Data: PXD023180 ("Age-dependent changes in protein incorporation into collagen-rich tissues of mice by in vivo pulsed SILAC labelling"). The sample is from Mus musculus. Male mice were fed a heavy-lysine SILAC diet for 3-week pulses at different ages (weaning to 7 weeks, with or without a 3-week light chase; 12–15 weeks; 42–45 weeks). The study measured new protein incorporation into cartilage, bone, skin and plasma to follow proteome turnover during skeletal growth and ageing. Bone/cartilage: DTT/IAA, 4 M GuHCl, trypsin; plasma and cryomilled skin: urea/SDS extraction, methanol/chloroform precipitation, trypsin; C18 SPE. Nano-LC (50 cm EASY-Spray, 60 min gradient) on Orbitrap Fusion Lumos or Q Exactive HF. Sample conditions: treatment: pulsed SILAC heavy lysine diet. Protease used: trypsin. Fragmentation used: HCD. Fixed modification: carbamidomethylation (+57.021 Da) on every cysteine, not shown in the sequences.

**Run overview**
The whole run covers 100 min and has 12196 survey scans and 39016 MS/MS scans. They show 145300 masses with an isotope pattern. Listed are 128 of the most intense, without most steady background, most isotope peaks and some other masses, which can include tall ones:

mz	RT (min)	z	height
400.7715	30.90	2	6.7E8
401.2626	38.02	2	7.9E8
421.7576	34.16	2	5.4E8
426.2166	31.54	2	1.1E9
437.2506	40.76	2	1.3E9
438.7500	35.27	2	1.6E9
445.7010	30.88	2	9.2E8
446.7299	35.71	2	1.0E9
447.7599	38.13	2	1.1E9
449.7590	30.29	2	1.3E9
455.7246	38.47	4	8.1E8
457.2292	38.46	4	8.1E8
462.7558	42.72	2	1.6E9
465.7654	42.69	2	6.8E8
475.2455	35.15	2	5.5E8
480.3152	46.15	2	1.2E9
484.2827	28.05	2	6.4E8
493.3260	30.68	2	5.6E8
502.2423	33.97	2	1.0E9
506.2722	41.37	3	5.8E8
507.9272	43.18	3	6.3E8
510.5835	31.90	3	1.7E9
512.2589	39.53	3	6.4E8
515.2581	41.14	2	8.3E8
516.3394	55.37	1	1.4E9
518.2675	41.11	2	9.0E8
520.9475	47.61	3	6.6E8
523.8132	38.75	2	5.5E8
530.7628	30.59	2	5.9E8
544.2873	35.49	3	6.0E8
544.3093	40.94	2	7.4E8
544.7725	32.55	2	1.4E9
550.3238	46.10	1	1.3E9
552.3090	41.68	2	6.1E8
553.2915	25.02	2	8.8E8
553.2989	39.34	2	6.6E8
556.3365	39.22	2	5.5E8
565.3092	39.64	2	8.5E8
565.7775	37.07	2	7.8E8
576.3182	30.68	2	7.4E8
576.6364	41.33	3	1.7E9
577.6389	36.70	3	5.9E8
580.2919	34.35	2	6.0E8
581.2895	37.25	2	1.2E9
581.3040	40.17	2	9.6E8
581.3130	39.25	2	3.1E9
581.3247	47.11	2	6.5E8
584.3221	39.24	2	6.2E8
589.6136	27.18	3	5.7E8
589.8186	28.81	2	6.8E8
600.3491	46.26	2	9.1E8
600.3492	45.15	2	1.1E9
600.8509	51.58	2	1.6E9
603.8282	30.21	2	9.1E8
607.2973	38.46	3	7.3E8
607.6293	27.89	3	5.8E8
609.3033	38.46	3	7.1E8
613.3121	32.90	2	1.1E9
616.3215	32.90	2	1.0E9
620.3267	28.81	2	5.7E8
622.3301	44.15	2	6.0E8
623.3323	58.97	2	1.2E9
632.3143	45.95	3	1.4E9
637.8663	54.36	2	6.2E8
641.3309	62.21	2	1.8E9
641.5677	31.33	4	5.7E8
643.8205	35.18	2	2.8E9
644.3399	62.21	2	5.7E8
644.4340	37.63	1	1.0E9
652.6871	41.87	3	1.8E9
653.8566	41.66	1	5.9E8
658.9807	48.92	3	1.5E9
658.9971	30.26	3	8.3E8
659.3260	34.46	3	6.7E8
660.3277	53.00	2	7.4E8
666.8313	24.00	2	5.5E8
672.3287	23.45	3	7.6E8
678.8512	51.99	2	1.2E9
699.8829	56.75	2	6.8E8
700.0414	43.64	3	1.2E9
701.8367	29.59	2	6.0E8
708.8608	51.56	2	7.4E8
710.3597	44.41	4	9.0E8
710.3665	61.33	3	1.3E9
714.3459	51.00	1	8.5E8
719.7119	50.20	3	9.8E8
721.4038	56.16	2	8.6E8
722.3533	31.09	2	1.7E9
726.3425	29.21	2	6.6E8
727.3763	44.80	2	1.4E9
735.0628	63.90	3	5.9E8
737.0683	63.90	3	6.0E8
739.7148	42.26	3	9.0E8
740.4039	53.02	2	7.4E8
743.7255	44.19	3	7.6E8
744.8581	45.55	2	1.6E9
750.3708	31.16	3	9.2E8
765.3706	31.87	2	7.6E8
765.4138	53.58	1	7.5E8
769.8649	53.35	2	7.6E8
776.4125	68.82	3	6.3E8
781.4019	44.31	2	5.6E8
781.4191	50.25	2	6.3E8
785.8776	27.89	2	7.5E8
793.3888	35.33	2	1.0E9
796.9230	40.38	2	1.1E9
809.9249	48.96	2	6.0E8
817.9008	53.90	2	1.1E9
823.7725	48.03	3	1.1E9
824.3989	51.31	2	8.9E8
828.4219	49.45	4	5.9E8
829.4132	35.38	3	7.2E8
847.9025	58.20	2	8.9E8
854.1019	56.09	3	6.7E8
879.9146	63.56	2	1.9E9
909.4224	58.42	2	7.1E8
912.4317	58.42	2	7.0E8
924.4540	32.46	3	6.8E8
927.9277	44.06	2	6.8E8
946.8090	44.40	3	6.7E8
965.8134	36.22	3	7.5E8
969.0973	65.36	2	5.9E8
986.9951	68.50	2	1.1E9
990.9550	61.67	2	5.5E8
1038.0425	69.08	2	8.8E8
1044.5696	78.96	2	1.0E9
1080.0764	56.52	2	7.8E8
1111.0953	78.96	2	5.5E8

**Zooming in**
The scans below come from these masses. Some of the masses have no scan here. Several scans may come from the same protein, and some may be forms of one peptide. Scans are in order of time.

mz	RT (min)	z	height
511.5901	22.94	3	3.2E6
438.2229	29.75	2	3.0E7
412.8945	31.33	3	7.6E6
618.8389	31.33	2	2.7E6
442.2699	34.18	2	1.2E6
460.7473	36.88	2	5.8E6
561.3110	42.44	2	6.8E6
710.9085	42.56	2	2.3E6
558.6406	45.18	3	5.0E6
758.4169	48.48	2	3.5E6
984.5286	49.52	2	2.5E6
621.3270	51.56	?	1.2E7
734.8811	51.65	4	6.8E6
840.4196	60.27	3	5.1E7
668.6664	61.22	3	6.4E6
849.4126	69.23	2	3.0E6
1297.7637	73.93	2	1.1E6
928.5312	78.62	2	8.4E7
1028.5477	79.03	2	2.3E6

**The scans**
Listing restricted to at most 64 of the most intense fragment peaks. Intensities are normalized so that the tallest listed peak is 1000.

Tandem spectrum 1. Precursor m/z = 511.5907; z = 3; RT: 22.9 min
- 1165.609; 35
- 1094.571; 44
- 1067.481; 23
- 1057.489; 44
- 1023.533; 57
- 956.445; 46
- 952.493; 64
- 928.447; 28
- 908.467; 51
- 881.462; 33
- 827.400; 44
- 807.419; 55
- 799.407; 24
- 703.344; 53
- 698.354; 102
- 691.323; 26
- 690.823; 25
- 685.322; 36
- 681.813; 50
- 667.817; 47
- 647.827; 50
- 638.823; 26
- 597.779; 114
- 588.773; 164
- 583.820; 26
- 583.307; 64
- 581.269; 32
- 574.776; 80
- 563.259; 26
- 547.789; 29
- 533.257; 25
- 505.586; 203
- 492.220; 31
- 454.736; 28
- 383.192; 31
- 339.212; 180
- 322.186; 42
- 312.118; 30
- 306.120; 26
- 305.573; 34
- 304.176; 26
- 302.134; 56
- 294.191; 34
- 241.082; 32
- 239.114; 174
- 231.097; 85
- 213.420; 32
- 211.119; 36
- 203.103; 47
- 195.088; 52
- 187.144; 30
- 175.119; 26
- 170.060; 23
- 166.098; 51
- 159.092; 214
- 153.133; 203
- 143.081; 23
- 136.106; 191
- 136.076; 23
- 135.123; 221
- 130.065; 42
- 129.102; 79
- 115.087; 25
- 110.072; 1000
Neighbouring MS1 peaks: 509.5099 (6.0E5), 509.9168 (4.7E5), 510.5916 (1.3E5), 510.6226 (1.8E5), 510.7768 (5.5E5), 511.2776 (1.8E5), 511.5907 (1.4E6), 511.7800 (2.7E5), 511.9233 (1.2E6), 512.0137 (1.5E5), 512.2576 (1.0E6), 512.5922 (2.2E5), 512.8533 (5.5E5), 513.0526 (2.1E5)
Likeliest peptide: unknown

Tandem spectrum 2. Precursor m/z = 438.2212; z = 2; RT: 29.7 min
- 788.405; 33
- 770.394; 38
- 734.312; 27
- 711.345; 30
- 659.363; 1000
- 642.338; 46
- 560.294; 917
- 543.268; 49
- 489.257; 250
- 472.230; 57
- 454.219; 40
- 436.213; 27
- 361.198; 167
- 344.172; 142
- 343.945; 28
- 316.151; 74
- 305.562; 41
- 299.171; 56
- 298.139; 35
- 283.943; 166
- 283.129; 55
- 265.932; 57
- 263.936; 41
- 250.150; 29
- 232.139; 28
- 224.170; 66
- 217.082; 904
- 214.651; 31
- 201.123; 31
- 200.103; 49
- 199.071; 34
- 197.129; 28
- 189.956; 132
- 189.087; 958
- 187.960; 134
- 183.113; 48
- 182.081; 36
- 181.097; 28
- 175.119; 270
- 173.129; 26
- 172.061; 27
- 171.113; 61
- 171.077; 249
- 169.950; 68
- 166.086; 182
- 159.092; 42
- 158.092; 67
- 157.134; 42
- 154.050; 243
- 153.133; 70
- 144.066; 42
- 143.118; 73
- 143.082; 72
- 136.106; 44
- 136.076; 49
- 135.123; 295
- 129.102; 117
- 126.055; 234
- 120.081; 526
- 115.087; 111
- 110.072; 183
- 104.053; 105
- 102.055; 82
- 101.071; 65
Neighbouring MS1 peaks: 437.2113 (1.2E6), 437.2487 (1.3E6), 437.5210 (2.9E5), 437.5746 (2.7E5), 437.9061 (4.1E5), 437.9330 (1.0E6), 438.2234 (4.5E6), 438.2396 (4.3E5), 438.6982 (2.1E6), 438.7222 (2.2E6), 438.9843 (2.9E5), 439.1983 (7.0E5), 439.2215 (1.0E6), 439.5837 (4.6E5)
Likeliest peptide: ESVRNDR, possible, 45%; or SEVRNDR, unlikely, 5%
Identified fragments, taking the likeliest candidate: 102.055 -> a1; 158.092 -> y1-NH3; 175.119 -> y1; 189.087 -> a2; 199.071 -> b2-H2O; 217.082 -> b2; 298.139 -> b3-H2O; 316.151 -> b3; 543.268 -> y4-NH3; 560.294 -> y4; 642.338 -> y5-NH3; 659.363 -> y5

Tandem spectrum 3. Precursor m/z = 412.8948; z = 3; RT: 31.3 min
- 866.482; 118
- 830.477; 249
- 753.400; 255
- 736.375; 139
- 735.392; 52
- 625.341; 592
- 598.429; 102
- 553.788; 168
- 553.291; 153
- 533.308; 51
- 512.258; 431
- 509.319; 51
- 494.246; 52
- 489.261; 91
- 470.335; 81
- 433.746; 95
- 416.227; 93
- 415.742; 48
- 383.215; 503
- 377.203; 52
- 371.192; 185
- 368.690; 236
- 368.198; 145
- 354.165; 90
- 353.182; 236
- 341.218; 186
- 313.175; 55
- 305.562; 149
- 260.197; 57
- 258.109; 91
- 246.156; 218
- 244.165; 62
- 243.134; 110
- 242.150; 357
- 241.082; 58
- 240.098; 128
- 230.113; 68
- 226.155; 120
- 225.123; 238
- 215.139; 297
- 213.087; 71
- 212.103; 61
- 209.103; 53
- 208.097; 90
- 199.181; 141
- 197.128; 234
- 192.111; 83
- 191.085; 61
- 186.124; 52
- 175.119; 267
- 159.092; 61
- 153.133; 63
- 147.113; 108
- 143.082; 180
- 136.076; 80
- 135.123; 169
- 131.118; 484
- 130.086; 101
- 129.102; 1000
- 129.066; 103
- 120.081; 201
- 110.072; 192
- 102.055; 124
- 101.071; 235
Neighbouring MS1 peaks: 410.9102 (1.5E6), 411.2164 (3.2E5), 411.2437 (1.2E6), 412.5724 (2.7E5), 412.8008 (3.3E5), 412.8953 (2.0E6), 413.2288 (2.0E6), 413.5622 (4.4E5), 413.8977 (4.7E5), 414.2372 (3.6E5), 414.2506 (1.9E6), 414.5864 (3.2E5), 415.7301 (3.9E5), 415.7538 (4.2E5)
Likeliest peptide: LQELQLEHAR, confident, 99%
Identified fragments: 101.071 -> imm Q; 102.055 -> imm E; 110.072 -> imm H; 175.119 -> y1; 192.111 -> y3++; 209.103 -> int(HA); 215.139 -> int(EL-CO); 225.123 -> b2-NH3; 230.113 -> int(QE-CO); 240.098 -> int(QE-H2O); 242.150 -> b2; 243.134 -> int(EL); 246.156 -> y2; 258.109 -> int(QE); 313.175 -> y5++; 353.182 -> b3-H2O; 354.165 -> b3-NH3; 368.198 -> y6-H2O++; 368.690 -> y6-NH3++; 371.192 -> b3; 377.203 -> y6++; 383.215 -> y3; 433.746 -> y7++; 489.261 -> y8-H2O++; 494.246 -> y4-H2O; 512.258 -> y4; 553.291 -> y9-H2O++; 553.788 -> y9-NH3++; 625.341 -> y5; 735.392 -> y6-H2O; 736.375 -> y6-NH3; 753.400 -> y6; 866.482 -> y7

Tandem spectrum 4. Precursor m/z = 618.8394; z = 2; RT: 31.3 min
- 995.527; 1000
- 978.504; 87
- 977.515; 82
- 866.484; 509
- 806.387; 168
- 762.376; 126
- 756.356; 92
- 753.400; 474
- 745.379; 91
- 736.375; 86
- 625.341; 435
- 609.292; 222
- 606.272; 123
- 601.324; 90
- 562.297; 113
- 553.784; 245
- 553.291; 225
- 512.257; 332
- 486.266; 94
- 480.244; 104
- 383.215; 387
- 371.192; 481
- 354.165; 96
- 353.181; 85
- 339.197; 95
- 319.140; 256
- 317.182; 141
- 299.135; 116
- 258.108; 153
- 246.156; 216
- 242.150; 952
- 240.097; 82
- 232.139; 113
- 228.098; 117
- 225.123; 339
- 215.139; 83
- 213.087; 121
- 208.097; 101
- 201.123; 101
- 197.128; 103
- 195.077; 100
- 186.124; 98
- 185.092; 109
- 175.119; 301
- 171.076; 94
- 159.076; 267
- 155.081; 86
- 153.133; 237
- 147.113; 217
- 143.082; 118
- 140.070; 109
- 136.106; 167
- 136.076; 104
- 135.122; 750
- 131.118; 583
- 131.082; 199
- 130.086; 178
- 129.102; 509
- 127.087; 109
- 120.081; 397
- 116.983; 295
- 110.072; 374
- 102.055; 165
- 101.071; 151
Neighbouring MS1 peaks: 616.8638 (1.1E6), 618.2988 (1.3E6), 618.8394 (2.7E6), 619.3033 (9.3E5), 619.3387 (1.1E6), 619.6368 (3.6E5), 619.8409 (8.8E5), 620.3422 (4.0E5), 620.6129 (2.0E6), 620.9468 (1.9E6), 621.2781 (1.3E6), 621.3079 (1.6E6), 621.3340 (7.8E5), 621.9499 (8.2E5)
Same neutral mass as scan 3, at another charge and at about the same time. The peaks in common include that scan's b3, y1, y2, y3, y4, y5, y6 and y7.
Likeliest peptide: LQELQLEHAR, confident, 99%
Identified fragments: 101.071 -> imm Q; 102.055 -> imm E; 110.072 -> imm H; 175.119 -> y1; 225.123 -> b2-NH3; 240.097 -> int(QE-H2O); 242.150 -> b2; 246.156 -> y2; 258.108 -> int(QE); 353.181 -> b3-H2O; 354.165 -> b3-NH3; 371.192 -> b3; 383.215 -> y3; 512.257 -> y4; 553.291 -> y9-H2O++; 553.784 -> y9-NH3++; 562.297 -> y9++; 625.341 -> y5; 736.375 -> y6-NH3; 753.400 -> y6; 866.484 -> y7; 977.515 -> y8-H2O; 978.504 -> y8-NH3; 995.527 -> y8

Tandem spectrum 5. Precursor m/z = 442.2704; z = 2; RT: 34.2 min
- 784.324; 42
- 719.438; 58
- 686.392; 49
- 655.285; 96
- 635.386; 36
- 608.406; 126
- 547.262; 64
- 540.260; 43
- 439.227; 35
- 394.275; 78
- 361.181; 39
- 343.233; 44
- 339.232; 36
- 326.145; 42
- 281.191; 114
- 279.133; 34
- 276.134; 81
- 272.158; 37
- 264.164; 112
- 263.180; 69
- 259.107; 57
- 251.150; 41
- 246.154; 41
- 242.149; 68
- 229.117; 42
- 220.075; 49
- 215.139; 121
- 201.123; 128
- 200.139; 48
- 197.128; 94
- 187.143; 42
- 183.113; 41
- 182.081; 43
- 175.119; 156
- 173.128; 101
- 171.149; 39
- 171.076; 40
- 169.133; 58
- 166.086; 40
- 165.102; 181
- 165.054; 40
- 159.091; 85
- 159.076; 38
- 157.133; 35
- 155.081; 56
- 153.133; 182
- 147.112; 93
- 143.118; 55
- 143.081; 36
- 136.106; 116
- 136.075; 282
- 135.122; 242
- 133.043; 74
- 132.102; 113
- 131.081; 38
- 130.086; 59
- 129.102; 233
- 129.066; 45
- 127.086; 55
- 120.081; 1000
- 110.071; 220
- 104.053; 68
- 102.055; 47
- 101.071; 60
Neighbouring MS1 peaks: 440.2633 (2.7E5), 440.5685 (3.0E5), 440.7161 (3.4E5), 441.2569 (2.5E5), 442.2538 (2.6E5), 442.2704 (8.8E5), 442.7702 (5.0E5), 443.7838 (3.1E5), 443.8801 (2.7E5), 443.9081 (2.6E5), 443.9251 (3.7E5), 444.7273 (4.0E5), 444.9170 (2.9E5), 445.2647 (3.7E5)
Likeliest peptide: FQTLIQK[Label:13C(6)], possible, 50%; or FQTLLQK[Label:13C(6)], possible, 50%
Identified fragments, taking the likeliest candidate: 101.071 -> imm Q; 120.081 -> imm F; 135.122 -> y1-H2O; 136.106 -> y1-NH3; 153.133 -> y1; 259.107 -> b2-NH3; 263.180 -> y2-H2O; 264.164 -> y2-NH3; 276.134 -> b2; 281.191 -> y2; 394.275 -> y3; 608.406 -> y5; 719.438 -> y6-NH3

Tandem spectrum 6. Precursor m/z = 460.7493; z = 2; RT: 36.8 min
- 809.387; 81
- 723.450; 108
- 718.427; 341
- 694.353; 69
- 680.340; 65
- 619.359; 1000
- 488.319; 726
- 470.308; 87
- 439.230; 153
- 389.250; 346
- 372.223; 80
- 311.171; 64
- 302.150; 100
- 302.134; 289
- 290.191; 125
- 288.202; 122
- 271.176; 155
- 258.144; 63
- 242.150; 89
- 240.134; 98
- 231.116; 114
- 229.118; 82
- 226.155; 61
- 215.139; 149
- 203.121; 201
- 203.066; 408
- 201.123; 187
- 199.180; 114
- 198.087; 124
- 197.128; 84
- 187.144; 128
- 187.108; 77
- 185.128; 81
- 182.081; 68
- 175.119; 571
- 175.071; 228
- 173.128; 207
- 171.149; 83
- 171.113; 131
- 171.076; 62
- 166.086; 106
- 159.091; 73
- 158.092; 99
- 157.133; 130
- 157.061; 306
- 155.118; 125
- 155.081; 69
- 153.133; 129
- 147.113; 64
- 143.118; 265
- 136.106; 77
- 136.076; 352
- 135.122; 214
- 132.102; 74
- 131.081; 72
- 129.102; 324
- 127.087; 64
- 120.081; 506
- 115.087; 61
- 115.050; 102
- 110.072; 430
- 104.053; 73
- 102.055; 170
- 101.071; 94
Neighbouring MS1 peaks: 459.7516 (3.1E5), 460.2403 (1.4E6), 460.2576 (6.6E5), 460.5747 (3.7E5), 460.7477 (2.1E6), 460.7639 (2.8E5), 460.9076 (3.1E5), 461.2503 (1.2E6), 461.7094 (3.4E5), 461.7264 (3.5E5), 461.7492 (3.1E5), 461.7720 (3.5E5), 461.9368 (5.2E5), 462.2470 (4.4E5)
Likeliest peptide: SDVMVTIR, confident, 99%
Identified fragments: 104.053 -> imm M; 158.092 -> y1-NH3; 173.128 -> int(VT-CO); 175.071 -> a2; 175.119 -> y1; 187.144 -> int(TI-CO); 197.128 -> int(TI-H2O); 201.123 -> int(VT); 203.066 -> b2; 203.121 -> int(VM-CO); 215.139 -> int(TI); 231.116 -> int(VM); 271.176 -> y2-NH3; 288.202 -> y2; 302.134 -> b3; 372.223 -> y3-NH3; 389.250 -> y3; 470.308 -> y4-H2O; 488.319 -> y4; 619.359 -> y5; 718.427 -> y6

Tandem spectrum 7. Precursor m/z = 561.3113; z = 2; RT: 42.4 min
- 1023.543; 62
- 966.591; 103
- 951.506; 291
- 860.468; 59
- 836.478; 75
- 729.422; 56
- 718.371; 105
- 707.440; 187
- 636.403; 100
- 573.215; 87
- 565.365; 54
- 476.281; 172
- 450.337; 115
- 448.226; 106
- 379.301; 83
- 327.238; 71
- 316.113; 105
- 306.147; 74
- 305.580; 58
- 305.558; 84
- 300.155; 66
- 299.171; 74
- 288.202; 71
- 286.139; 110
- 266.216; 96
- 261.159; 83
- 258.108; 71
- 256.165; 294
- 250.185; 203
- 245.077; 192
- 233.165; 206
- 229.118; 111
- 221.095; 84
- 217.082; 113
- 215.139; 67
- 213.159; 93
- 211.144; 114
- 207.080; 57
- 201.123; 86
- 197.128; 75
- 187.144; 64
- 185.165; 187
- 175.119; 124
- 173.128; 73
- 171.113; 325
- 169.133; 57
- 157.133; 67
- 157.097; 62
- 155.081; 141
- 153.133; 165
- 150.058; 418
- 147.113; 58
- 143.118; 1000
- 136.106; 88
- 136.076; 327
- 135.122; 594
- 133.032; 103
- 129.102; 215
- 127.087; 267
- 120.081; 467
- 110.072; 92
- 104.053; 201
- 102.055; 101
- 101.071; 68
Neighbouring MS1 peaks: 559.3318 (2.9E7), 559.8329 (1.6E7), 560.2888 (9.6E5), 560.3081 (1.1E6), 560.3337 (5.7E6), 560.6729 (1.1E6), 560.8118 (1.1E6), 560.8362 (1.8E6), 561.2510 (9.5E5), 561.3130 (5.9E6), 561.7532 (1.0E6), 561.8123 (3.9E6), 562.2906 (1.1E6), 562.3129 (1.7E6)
Likeliest peptide: AVDEAADALLK[Label:13C(6)], confident, 99%
Identified fragments: 102.055 -> imm E; 135.122 -> y1-H2O; 136.106 -> y1-NH3; 143.118 -> a2; 153.133 -> y1; 171.113 -> b2; 258.108 -> int(AAD); 266.216 -> y2; 286.139 -> b3; 300.155 -> int(DAL); 316.113 -> int(DEA); 379.301 -> y3; 450.337 -> y4; 565.365 -> y5; 636.403 -> y6; 707.440 -> y7; 836.478 -> y8; 951.506 -> y9

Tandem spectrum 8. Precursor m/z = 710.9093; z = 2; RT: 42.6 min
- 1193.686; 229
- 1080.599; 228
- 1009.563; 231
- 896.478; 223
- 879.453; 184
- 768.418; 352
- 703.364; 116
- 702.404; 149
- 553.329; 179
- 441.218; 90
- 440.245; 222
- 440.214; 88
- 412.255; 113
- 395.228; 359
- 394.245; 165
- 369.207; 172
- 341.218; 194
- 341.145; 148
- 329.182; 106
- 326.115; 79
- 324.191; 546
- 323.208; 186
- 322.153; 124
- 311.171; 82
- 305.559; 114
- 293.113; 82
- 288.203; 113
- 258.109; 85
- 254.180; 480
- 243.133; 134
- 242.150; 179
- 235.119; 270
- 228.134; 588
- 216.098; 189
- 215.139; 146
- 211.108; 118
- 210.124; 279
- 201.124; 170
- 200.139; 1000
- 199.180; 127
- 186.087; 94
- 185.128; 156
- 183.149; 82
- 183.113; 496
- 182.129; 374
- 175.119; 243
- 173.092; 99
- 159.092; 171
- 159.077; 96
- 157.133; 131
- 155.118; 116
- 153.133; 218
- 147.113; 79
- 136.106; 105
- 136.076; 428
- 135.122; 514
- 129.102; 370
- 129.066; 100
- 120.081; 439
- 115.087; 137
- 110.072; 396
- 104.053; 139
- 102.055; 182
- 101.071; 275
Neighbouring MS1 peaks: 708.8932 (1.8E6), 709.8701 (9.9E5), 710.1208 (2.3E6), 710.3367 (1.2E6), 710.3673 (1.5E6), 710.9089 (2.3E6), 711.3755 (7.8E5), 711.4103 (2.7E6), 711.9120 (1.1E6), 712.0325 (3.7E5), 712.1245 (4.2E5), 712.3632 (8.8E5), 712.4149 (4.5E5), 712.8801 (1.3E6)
Likeliest peptide: QVLALQSQLADTK[Label:13C(6)], confident, 99%
Identified fragments: 101.071 -> a1; 135.122 -> y1-H2O; 136.106 -> y1-NH3; 153.133 -> y1; 157.133 -> int(LA-CO); 185.128 -> int(LA); 200.139 -> a2; 210.124 -> b2-H2O; 211.108 -> b2-NH3; 216.098 -> int(QS); 228.134 -> b2; 242.150 -> int(LQ); 254.180 -> y2; 311.171 -> int(LQS-H2O); 323.208 -> b3-H2O; 324.191 -> b3-NH3; 329.182 -> int(LQS); 341.218 -> b3; 369.207 -> y3; 394.245 -> b4-H2O; 395.228 -> b4-NH3; 412.255 -> b4; 440.245 -> y4; 553.329 -> y5; 768.418 -> y7; 879.453 -> y8-NH3; 896.478 -> y8; 1009.563 -> y9; 1080.599 -> y10; 1193.686 -> y11

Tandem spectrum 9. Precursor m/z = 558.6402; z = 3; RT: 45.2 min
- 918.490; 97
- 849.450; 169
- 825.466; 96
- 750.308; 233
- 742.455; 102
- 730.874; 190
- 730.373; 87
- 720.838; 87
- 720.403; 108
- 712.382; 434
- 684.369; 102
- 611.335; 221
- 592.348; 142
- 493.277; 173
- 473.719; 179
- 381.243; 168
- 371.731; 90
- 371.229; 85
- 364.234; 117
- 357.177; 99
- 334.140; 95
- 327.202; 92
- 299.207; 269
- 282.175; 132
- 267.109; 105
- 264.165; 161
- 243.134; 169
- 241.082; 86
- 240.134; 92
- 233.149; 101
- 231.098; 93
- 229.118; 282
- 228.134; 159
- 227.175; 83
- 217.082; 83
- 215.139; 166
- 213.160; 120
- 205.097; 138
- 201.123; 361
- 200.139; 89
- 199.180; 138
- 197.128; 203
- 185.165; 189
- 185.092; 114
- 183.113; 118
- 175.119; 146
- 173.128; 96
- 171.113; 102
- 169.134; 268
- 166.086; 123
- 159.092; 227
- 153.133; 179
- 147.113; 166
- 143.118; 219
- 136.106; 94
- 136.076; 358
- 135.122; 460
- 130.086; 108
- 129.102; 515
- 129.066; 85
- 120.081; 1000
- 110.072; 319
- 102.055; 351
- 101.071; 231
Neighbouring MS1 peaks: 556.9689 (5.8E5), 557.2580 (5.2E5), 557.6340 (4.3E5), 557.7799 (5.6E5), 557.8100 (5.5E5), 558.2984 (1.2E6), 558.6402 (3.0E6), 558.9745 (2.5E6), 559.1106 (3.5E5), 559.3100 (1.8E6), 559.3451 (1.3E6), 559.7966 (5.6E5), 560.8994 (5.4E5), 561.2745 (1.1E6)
Likeliest peptide: LLHEVQELTTEVEK[Label:13C(6)], confident, 99%
Identified fragments: 101.071 -> imm Q; 102.055 -> imm E; 110.072 -> imm H; 135.122 -> y1-H2O; 136.106 -> y1-NH3; 153.133 -> y1; 199.180 -> a2; 227.175 -> b2; 264.165 -> y2-H2O; 282.175 -> y2; 357.177 -> int(EVQ); 364.234 -> b3; 381.243 -> y3; 493.277 -> b4; 592.348 -> b5; 611.335 -> y5; 712.382 -> y6; 720.403 -> b6; 825.466 -> y7; 849.450 -> b7

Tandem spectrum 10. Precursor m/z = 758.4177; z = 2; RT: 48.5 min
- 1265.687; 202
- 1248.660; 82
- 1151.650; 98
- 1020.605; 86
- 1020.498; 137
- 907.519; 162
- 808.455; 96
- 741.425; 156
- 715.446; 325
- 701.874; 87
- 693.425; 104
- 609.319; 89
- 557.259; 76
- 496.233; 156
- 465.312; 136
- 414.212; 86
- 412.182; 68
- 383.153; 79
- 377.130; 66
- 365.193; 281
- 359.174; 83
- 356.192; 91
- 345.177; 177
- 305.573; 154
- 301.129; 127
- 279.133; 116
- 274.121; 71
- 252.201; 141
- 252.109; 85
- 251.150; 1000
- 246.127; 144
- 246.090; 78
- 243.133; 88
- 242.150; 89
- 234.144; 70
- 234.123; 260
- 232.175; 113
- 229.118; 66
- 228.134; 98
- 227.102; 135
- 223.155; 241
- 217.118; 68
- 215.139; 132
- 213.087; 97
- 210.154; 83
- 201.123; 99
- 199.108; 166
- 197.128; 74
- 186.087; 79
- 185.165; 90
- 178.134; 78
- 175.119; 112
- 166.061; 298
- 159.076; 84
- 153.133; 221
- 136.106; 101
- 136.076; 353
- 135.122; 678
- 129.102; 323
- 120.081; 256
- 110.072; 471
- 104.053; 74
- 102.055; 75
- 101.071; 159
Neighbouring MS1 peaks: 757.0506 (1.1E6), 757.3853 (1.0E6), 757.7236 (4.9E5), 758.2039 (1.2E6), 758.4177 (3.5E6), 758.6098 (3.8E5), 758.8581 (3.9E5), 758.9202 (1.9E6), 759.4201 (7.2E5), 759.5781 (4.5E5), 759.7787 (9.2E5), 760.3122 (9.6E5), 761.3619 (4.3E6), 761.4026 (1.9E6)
Likeliest peptide: LHNMIVDLDNVVK[Label:13C(6)], confident, 99%
Identified fragments: 104.053 -> imm M; 110.072 -> imm H; 135.122 -> y1-H2O; 136.106 -> y1-NH3; 153.133 -> y1; 223.155 -> a2; 251.150 -> b2; 252.201 -> y2; 359.174 -> int(NMI); 365.193 -> b3; 465.312 -> y4; 496.233 -> b4; 609.319 -> b5; 693.425 -> y6; 701.874 -> y12++; 808.455 -> y7; 907.519 -> y8; 1020.605 -> y9; 1151.650 -> y10; 1248.660 -> y11-NH3; 1265.687 -> y11

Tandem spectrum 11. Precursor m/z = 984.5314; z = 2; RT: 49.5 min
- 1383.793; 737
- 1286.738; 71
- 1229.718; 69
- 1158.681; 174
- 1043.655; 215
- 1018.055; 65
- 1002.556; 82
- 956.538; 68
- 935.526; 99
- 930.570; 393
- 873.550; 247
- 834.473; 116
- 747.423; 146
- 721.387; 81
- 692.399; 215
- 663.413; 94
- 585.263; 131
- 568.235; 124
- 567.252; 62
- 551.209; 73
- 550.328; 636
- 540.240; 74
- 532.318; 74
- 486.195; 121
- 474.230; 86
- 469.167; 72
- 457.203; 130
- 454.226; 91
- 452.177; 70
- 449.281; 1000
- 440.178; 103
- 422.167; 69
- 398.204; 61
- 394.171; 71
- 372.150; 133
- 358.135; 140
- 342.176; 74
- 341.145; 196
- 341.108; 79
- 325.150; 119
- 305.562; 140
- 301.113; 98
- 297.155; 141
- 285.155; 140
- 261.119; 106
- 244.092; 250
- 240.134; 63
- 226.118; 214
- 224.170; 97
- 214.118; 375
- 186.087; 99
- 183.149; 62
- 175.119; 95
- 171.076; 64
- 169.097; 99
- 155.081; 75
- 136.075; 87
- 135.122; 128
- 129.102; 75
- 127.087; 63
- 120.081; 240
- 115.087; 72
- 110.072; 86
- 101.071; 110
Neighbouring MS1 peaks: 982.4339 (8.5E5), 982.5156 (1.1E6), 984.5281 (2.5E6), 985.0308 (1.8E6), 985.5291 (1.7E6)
Likeliest peptide: VNAGDQPGADLGPLITPQAK[Label:13C(6)], confident, 99%
Identified fragments: 101.071 -> imm Q; 127.087 -> int(PG-CO); 135.122 -> y1-H2O; 155.081 -> int(PG); 186.087 -> int(NA); 214.118 -> b2; 224.170 -> y2; 226.118 -> int(QP); 244.092 -> int(DQ); 285.155 -> b3; 297.155 -> int(PQA); 301.113 -> int(GDQ); 325.150 -> b4-NH3; 341.145 -> int(DQP); 342.176 -> b4; 358.135 -> int(NAGD); 372.150 -> int(AGDQ); 398.204 -> int(TPQA); 440.178 -> b5-NH3; 449.281 -> y4; 454.226 -> int(PGADL); 457.203 -> b5; 532.318 -> y5-H2O; 550.328 -> y5; 567.252 -> b6-H2O; 568.235 -> b6-NH3; 585.263 -> b6; 663.413 -> y6; 692.399 -> y14++; 747.423 -> y15-H2O++; 873.550 -> y8; 930.570 -> y9; 1043.655 -> y10; 1158.681 -> y11; 1229.718 -> y12; 1286.738 -> y13; 1383.793 -> y14

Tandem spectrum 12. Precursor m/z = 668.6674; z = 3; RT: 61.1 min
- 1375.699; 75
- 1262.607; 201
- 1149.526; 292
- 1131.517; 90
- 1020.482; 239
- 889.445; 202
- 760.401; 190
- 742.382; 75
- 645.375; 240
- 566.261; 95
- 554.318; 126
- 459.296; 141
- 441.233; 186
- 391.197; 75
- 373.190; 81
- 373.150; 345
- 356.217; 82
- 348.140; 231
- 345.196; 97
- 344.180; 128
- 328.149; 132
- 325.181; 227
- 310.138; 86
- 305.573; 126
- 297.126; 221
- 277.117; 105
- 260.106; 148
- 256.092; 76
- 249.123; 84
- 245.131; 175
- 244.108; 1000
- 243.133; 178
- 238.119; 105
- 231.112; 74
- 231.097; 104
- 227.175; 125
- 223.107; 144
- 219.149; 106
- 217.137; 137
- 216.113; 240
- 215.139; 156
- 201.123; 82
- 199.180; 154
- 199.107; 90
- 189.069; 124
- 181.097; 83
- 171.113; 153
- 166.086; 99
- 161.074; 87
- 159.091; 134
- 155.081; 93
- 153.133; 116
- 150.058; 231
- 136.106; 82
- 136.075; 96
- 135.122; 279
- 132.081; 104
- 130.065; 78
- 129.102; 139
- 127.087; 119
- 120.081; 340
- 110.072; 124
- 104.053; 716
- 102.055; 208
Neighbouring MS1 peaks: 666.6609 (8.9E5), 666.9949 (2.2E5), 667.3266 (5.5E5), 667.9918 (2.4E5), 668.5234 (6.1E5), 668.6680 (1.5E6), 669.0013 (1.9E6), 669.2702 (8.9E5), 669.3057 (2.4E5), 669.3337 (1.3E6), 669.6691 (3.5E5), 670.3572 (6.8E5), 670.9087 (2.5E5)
Likeliest peptide: MGPTELLIEMEDWK[Label:13C(6)]GDK[Label:13C(6)], confident, 99%
Identified fragments: 102.055 -> imm E; 104.053 -> imm M; 135.122 -> y1-H2O; 136.106 -> y1-NH3; 153.133 -> y1; 159.091 -> imm W; 161.074 -> a2; 189.069 -> b2; 310.138 -> int(PTE-H2O); 325.181 -> y3; 328.149 -> int(PTE); 344.180 -> int(TEL); 356.217 -> int(ELL); 441.233 -> int(PTEL); 459.296 -> y4; 554.318 -> int(PTELL); 566.261 -> y9-H2O++; 645.375 -> y5; 742.382 -> b7; 760.401 -> y6; 889.445 -> y7; 1020.482 -> y8; 1131.517 -> y9-H2O; 1149.526 -> y9; 1262.607 -> y10; 1375.699 -> y11

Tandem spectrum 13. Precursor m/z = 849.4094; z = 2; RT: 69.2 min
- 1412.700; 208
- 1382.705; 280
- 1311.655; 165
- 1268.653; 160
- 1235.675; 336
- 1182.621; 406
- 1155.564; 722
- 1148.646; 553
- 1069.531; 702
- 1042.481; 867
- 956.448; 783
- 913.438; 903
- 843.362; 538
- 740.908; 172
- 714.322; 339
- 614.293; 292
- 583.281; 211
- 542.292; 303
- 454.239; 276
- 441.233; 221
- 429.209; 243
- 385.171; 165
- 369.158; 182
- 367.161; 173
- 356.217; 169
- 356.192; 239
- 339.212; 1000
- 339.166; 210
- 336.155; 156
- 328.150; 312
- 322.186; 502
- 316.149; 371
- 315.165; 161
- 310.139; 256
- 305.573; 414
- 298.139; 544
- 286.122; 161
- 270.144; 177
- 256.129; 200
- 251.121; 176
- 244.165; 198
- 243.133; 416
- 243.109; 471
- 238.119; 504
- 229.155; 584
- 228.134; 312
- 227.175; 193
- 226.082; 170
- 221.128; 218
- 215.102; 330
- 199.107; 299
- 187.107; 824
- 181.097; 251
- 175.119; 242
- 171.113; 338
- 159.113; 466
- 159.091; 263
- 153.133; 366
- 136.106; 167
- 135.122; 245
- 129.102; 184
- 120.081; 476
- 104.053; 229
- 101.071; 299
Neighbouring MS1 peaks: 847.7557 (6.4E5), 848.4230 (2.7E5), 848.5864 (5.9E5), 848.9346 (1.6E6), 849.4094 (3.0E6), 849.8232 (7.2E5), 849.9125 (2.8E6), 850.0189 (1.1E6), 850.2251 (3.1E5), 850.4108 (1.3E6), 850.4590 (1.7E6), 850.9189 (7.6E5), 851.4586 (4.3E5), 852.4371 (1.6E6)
Compared with scan 12, this peptide measures about 306.18 Da lighter. Recurring here: that scan's y1. Moved by the same mass: that scan's y7 to 583.281 (y4 here), y8 to 714.322 (y5 here), y9 to 843.362 (y6 here), y10 to 956.448 (y7 here), y11 to 1069.531 (y8 here).
Likeliest peptide: MGPTELLIEMEDWK[Label:13C(6)], probable, 90%
Identified fragments: 104.053 -> imm M; 135.122 -> y1-H2O; 136.106 -> y1-NH3; 153.133 -> y1; 159.091 -> imm W; 238.119 -> int(GPT-H2O); 256.129 -> int(GPT); 286.122 -> b3; 310.139 -> int(PTE-H2O); 322.186 -> y2-NH3; 328.150 -> int(PTE); 339.212 -> y2; 356.217 -> int(ELL); 369.158 -> b4-H2O; 385.171 -> int(GPTE); 441.233 -> int(PTEL); 454.239 -> y3; 583.281 -> y4; 714.322 -> y5; 843.362 -> y6; 956.448 -> y7; 1069.531 -> y8; 1182.621 -> y9; 1311.655 -> y10; 1412.700 -> y11

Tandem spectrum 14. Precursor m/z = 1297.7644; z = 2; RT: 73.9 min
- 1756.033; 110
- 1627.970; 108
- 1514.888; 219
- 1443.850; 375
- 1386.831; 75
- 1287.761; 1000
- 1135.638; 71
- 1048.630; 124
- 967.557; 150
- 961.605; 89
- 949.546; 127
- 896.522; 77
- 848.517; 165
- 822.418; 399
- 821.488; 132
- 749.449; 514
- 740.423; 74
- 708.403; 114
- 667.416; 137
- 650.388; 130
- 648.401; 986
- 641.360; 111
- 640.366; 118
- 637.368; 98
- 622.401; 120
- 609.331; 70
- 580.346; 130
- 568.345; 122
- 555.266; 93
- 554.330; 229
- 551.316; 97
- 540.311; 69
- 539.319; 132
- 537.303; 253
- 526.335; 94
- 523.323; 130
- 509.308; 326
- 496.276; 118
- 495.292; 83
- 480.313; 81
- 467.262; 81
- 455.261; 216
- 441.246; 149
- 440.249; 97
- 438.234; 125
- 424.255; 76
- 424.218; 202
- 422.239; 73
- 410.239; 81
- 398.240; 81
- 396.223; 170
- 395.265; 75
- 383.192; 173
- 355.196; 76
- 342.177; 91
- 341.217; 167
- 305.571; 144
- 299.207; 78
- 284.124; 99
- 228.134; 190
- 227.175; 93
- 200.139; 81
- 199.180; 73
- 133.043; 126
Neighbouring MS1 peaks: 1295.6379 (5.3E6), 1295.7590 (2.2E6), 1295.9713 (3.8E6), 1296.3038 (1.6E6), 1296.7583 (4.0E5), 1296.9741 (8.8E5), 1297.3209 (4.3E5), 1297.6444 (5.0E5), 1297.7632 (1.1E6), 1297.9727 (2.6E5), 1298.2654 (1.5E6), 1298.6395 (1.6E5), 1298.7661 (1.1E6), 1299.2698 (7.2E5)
Likeliest peptide: VGGINLLTAGALAGVPAASLVTPADVIK[Label:13C(6)], confident, 99%
Identified fragments: 199.180 -> int(LL-CO); 200.139 -> int(IN-CO); 227.175 -> int(LL); 228.134 -> int(IN); 284.124 -> int(PAD); 341.217 -> int(INL); 342.177 -> int(GGIN); 383.192 -> int(PADV); 398.240 -> int(GINL); 424.218 -> b5-NH3; 440.249 -> int(PAASL); 441.246 -> b5; 480.313 -> y4; 496.276 -> int(PADVI); 526.335 -> a6; 537.303 -> b6-NH3; 539.319 -> int(PAASLV); 554.330 -> b6; 648.401 -> y6; 650.388 -> b7-NH3; 667.416 -> b7; 749.449 -> y7; 821.488 -> b9-H2O; 848.517 -> y8; 896.522 -> b10; 949.546 -> b11-H2O; 961.605 -> y9; 967.557 -> b11; 1048.630 -> y10; 1287.761 -> y13; 1386.831 -> y14; 1443.850 -> y15; 1514.888 -> y16; 1627.970 -> y17; 1756.033 -> y19

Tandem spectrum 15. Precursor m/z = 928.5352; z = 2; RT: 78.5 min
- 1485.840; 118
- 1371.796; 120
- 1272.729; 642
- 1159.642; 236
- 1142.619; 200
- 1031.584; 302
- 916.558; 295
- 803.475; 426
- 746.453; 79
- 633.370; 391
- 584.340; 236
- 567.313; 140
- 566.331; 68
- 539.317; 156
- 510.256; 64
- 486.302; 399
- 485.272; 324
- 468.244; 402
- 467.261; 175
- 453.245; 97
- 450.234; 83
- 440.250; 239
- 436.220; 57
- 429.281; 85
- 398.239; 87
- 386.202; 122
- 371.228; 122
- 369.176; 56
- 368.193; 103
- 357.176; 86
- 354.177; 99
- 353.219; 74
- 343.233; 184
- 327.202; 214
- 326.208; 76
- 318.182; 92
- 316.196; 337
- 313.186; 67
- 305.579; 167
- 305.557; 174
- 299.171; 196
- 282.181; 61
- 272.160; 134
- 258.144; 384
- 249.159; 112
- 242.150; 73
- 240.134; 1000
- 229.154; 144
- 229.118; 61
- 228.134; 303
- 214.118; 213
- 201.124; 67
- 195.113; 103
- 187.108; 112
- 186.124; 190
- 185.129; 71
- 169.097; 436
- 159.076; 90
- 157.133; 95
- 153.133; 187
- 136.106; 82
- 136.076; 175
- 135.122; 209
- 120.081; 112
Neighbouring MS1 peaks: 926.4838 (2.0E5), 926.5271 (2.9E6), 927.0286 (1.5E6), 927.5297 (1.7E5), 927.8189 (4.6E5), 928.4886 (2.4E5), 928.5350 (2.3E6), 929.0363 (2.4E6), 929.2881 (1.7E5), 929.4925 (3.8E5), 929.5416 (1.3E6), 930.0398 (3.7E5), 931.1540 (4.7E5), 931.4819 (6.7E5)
Likeliest peptide: VSALNVLQDLGLFGLYK[Label:13C(6)], confident, 99%
Identified fragments: 120.081 -> imm F; 135.122 -> y1-H2O; 136.076 -> imm Y; 136.106 -> y1-NH3; 153.133 -> y1; 157.133 -> int(AL-CO); 159.076 -> int(SA); 169.097 -> b2-H2O; 185.129 -> int(AL); 186.124 -> int(NV-CO); 187.108 -> b2; 201.124 -> int(DL-CO); 214.118 -> int(NV); 228.134 -> int(LN); 229.118 -> int(DL); 240.134 -> b3-H2O; 242.150 -> int(LQ); 258.144 -> b3; 272.160 -> int(SAL); 299.171 -> y2-NH3; 316.196 -> y2; 318.182 -> int(GLF); 327.202 -> int(LNV); 343.233 -> a4; 353.219 -> b4-H2O; 357.176 -> int(LQD); 371.228 -> b4; 386.202 -> int(SALN); 398.239 -> int(ALNV); 429.281 -> y3; 467.261 -> b5-H2O; 468.244 -> b5-NH3; 485.272 -> b5; 486.302 -> y4; 566.331 -> b6-H2O; 567.313 -> b6-NH3; 584.340 -> b6; 633.370 -> y5; 746.453 -> y6; 803.475 -> y7; 916.558 -> y8; 1031.584 -> y9; 1142.619 -> y10-NH3; 1159.642 -> y10; 1272.729 -> y11; 1371.796 -> y12; 1485.840 -> y13

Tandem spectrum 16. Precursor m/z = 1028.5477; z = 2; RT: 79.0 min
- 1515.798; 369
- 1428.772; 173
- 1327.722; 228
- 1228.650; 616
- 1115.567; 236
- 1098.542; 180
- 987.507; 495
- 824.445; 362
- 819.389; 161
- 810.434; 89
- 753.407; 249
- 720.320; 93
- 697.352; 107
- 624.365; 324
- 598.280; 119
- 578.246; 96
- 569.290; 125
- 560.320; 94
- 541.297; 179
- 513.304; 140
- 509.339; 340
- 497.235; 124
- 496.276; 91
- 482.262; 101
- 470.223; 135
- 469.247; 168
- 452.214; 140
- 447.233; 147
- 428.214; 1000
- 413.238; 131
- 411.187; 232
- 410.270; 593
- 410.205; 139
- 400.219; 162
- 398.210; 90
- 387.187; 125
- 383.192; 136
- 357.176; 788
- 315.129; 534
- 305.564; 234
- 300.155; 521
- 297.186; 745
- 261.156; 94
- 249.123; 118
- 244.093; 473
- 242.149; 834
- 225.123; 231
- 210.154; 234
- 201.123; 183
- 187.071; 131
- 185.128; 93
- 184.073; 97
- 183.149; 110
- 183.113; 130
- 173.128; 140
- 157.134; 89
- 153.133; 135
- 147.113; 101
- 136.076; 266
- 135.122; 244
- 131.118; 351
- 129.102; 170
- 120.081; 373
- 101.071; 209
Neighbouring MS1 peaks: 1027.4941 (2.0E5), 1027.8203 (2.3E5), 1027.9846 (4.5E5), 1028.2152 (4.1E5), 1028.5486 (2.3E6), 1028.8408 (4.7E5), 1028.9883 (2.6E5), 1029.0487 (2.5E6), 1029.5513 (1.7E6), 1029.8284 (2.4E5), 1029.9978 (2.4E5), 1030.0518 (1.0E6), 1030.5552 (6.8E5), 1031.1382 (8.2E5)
Likeliest peptide: IQDALSTVLQYAEDVLSGK[Label:13C(6)], confident, 99%
Identified fragments: 101.071 -> imm Q; 135.122 -> y1-H2O; 136.076 -> imm Y; 153.133 -> y1; 157.134 -> int(AL-CO); 173.128 -> int(LS-CO); 183.113 -> int(LS-H2O); 185.128 -> int(AL); 187.071 -> int(DA); 201.123 -> int(LS); 210.154 -> y2; 225.123 -> b2-NH3; 242.149 -> b2; 244.093 -> int(QD); 297.186 -> y3; 300.155 -> int(DAL); 315.129 -> int(QDA); 357.176 -> b3; 387.187 -> int(DALS); 400.219 -> a4; 410.205 -> b4-H2O; 410.270 -> y4; 411.187 -> b4-NH3; 428.214 -> b4; 509.339 -> y5; 513.304 -> a5; 541.297 -> b5; 624.365 -> y6; 753.407 -> y7; 810.434 -> b8-H2O; 824.445 -> y8; 987.507 -> y9; 1098.542 -> y10-NH3; 1115.567 -> y10; 1228.650 -> y11; 1327.722 -> y12; 1428.772 -> y13; 1515.798 -> y14

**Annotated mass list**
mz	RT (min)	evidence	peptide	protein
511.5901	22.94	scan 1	no label	-
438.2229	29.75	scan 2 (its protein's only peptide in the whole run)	ESVRNDR (only a guess)	Rarb (or a close relative), if the peptide is right (rests on one peptide)
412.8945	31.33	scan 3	LQELQLEHAR	Slc25a12
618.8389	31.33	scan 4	LQELQLEHAR	Slc25a12
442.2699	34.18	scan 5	FQTLIQK[Label:13C(6)] (I or L uncertain)	Atp5mj (or a close relative)
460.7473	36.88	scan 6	SDVMVTIR	Slc25a12
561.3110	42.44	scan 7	AVDEAADALLK[Label:13C(6)]	Immt
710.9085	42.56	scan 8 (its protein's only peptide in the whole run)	QVLALQSQLADTK[Label:13C(6)]	Myh10 (rests on one peptide)
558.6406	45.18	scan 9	LLHEVQELTTEVEK[Label:13C(6)]	Dctn2
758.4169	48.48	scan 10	LHNMIVDLDNVVK[Label:13C(6)]	Immt
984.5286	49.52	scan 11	VNAGDQPGADLGPLITPQAK[Label:13C(6)]	Aldh6a1
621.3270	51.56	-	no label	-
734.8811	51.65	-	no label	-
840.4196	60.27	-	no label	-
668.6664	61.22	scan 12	MGPTELLIEMEDWK[Label:13C(6)]GDK[Label:13C(6)]	Fgb
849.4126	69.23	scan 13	MGPTELLIEMEDWK[Label:13C(6)]	Fgb
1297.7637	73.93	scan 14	VGGINLLTAGALAGVPAASLVTPADVIK[Label:13C(6)]	Slc25a12
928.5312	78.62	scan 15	VSALNVLQDLGLFGLYK[Label:13C(6)]	Slc25a12
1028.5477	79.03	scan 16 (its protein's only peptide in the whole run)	IQDALSTVLQYAEDVLSGK[Label:13C(6)]	Eif3f (rests on one peptide)

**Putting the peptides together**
- Scans 3, 4, 6, 14 and 15: 4 peptides of Electrogenic aspartate/glutamate antiporter SLC25A12, mitochondrial (Slc25a12, Q8BH59). These scans cover residues 154-163, 183-190, 466-482 and 516-543 of its 677 residues.
- Scans 7 and 10: 2 peptides of MICOS complex subunit Mic60 (Immt, Q8CAQ8). These scans cover residues 286-296 and 330-342 of its 757 residues.
- Scans 12 and 13: 2 peptides of Fibrinogen beta chain (Fgb, Q8K0E8). These scans cover residues 325-341 of its 481 residues.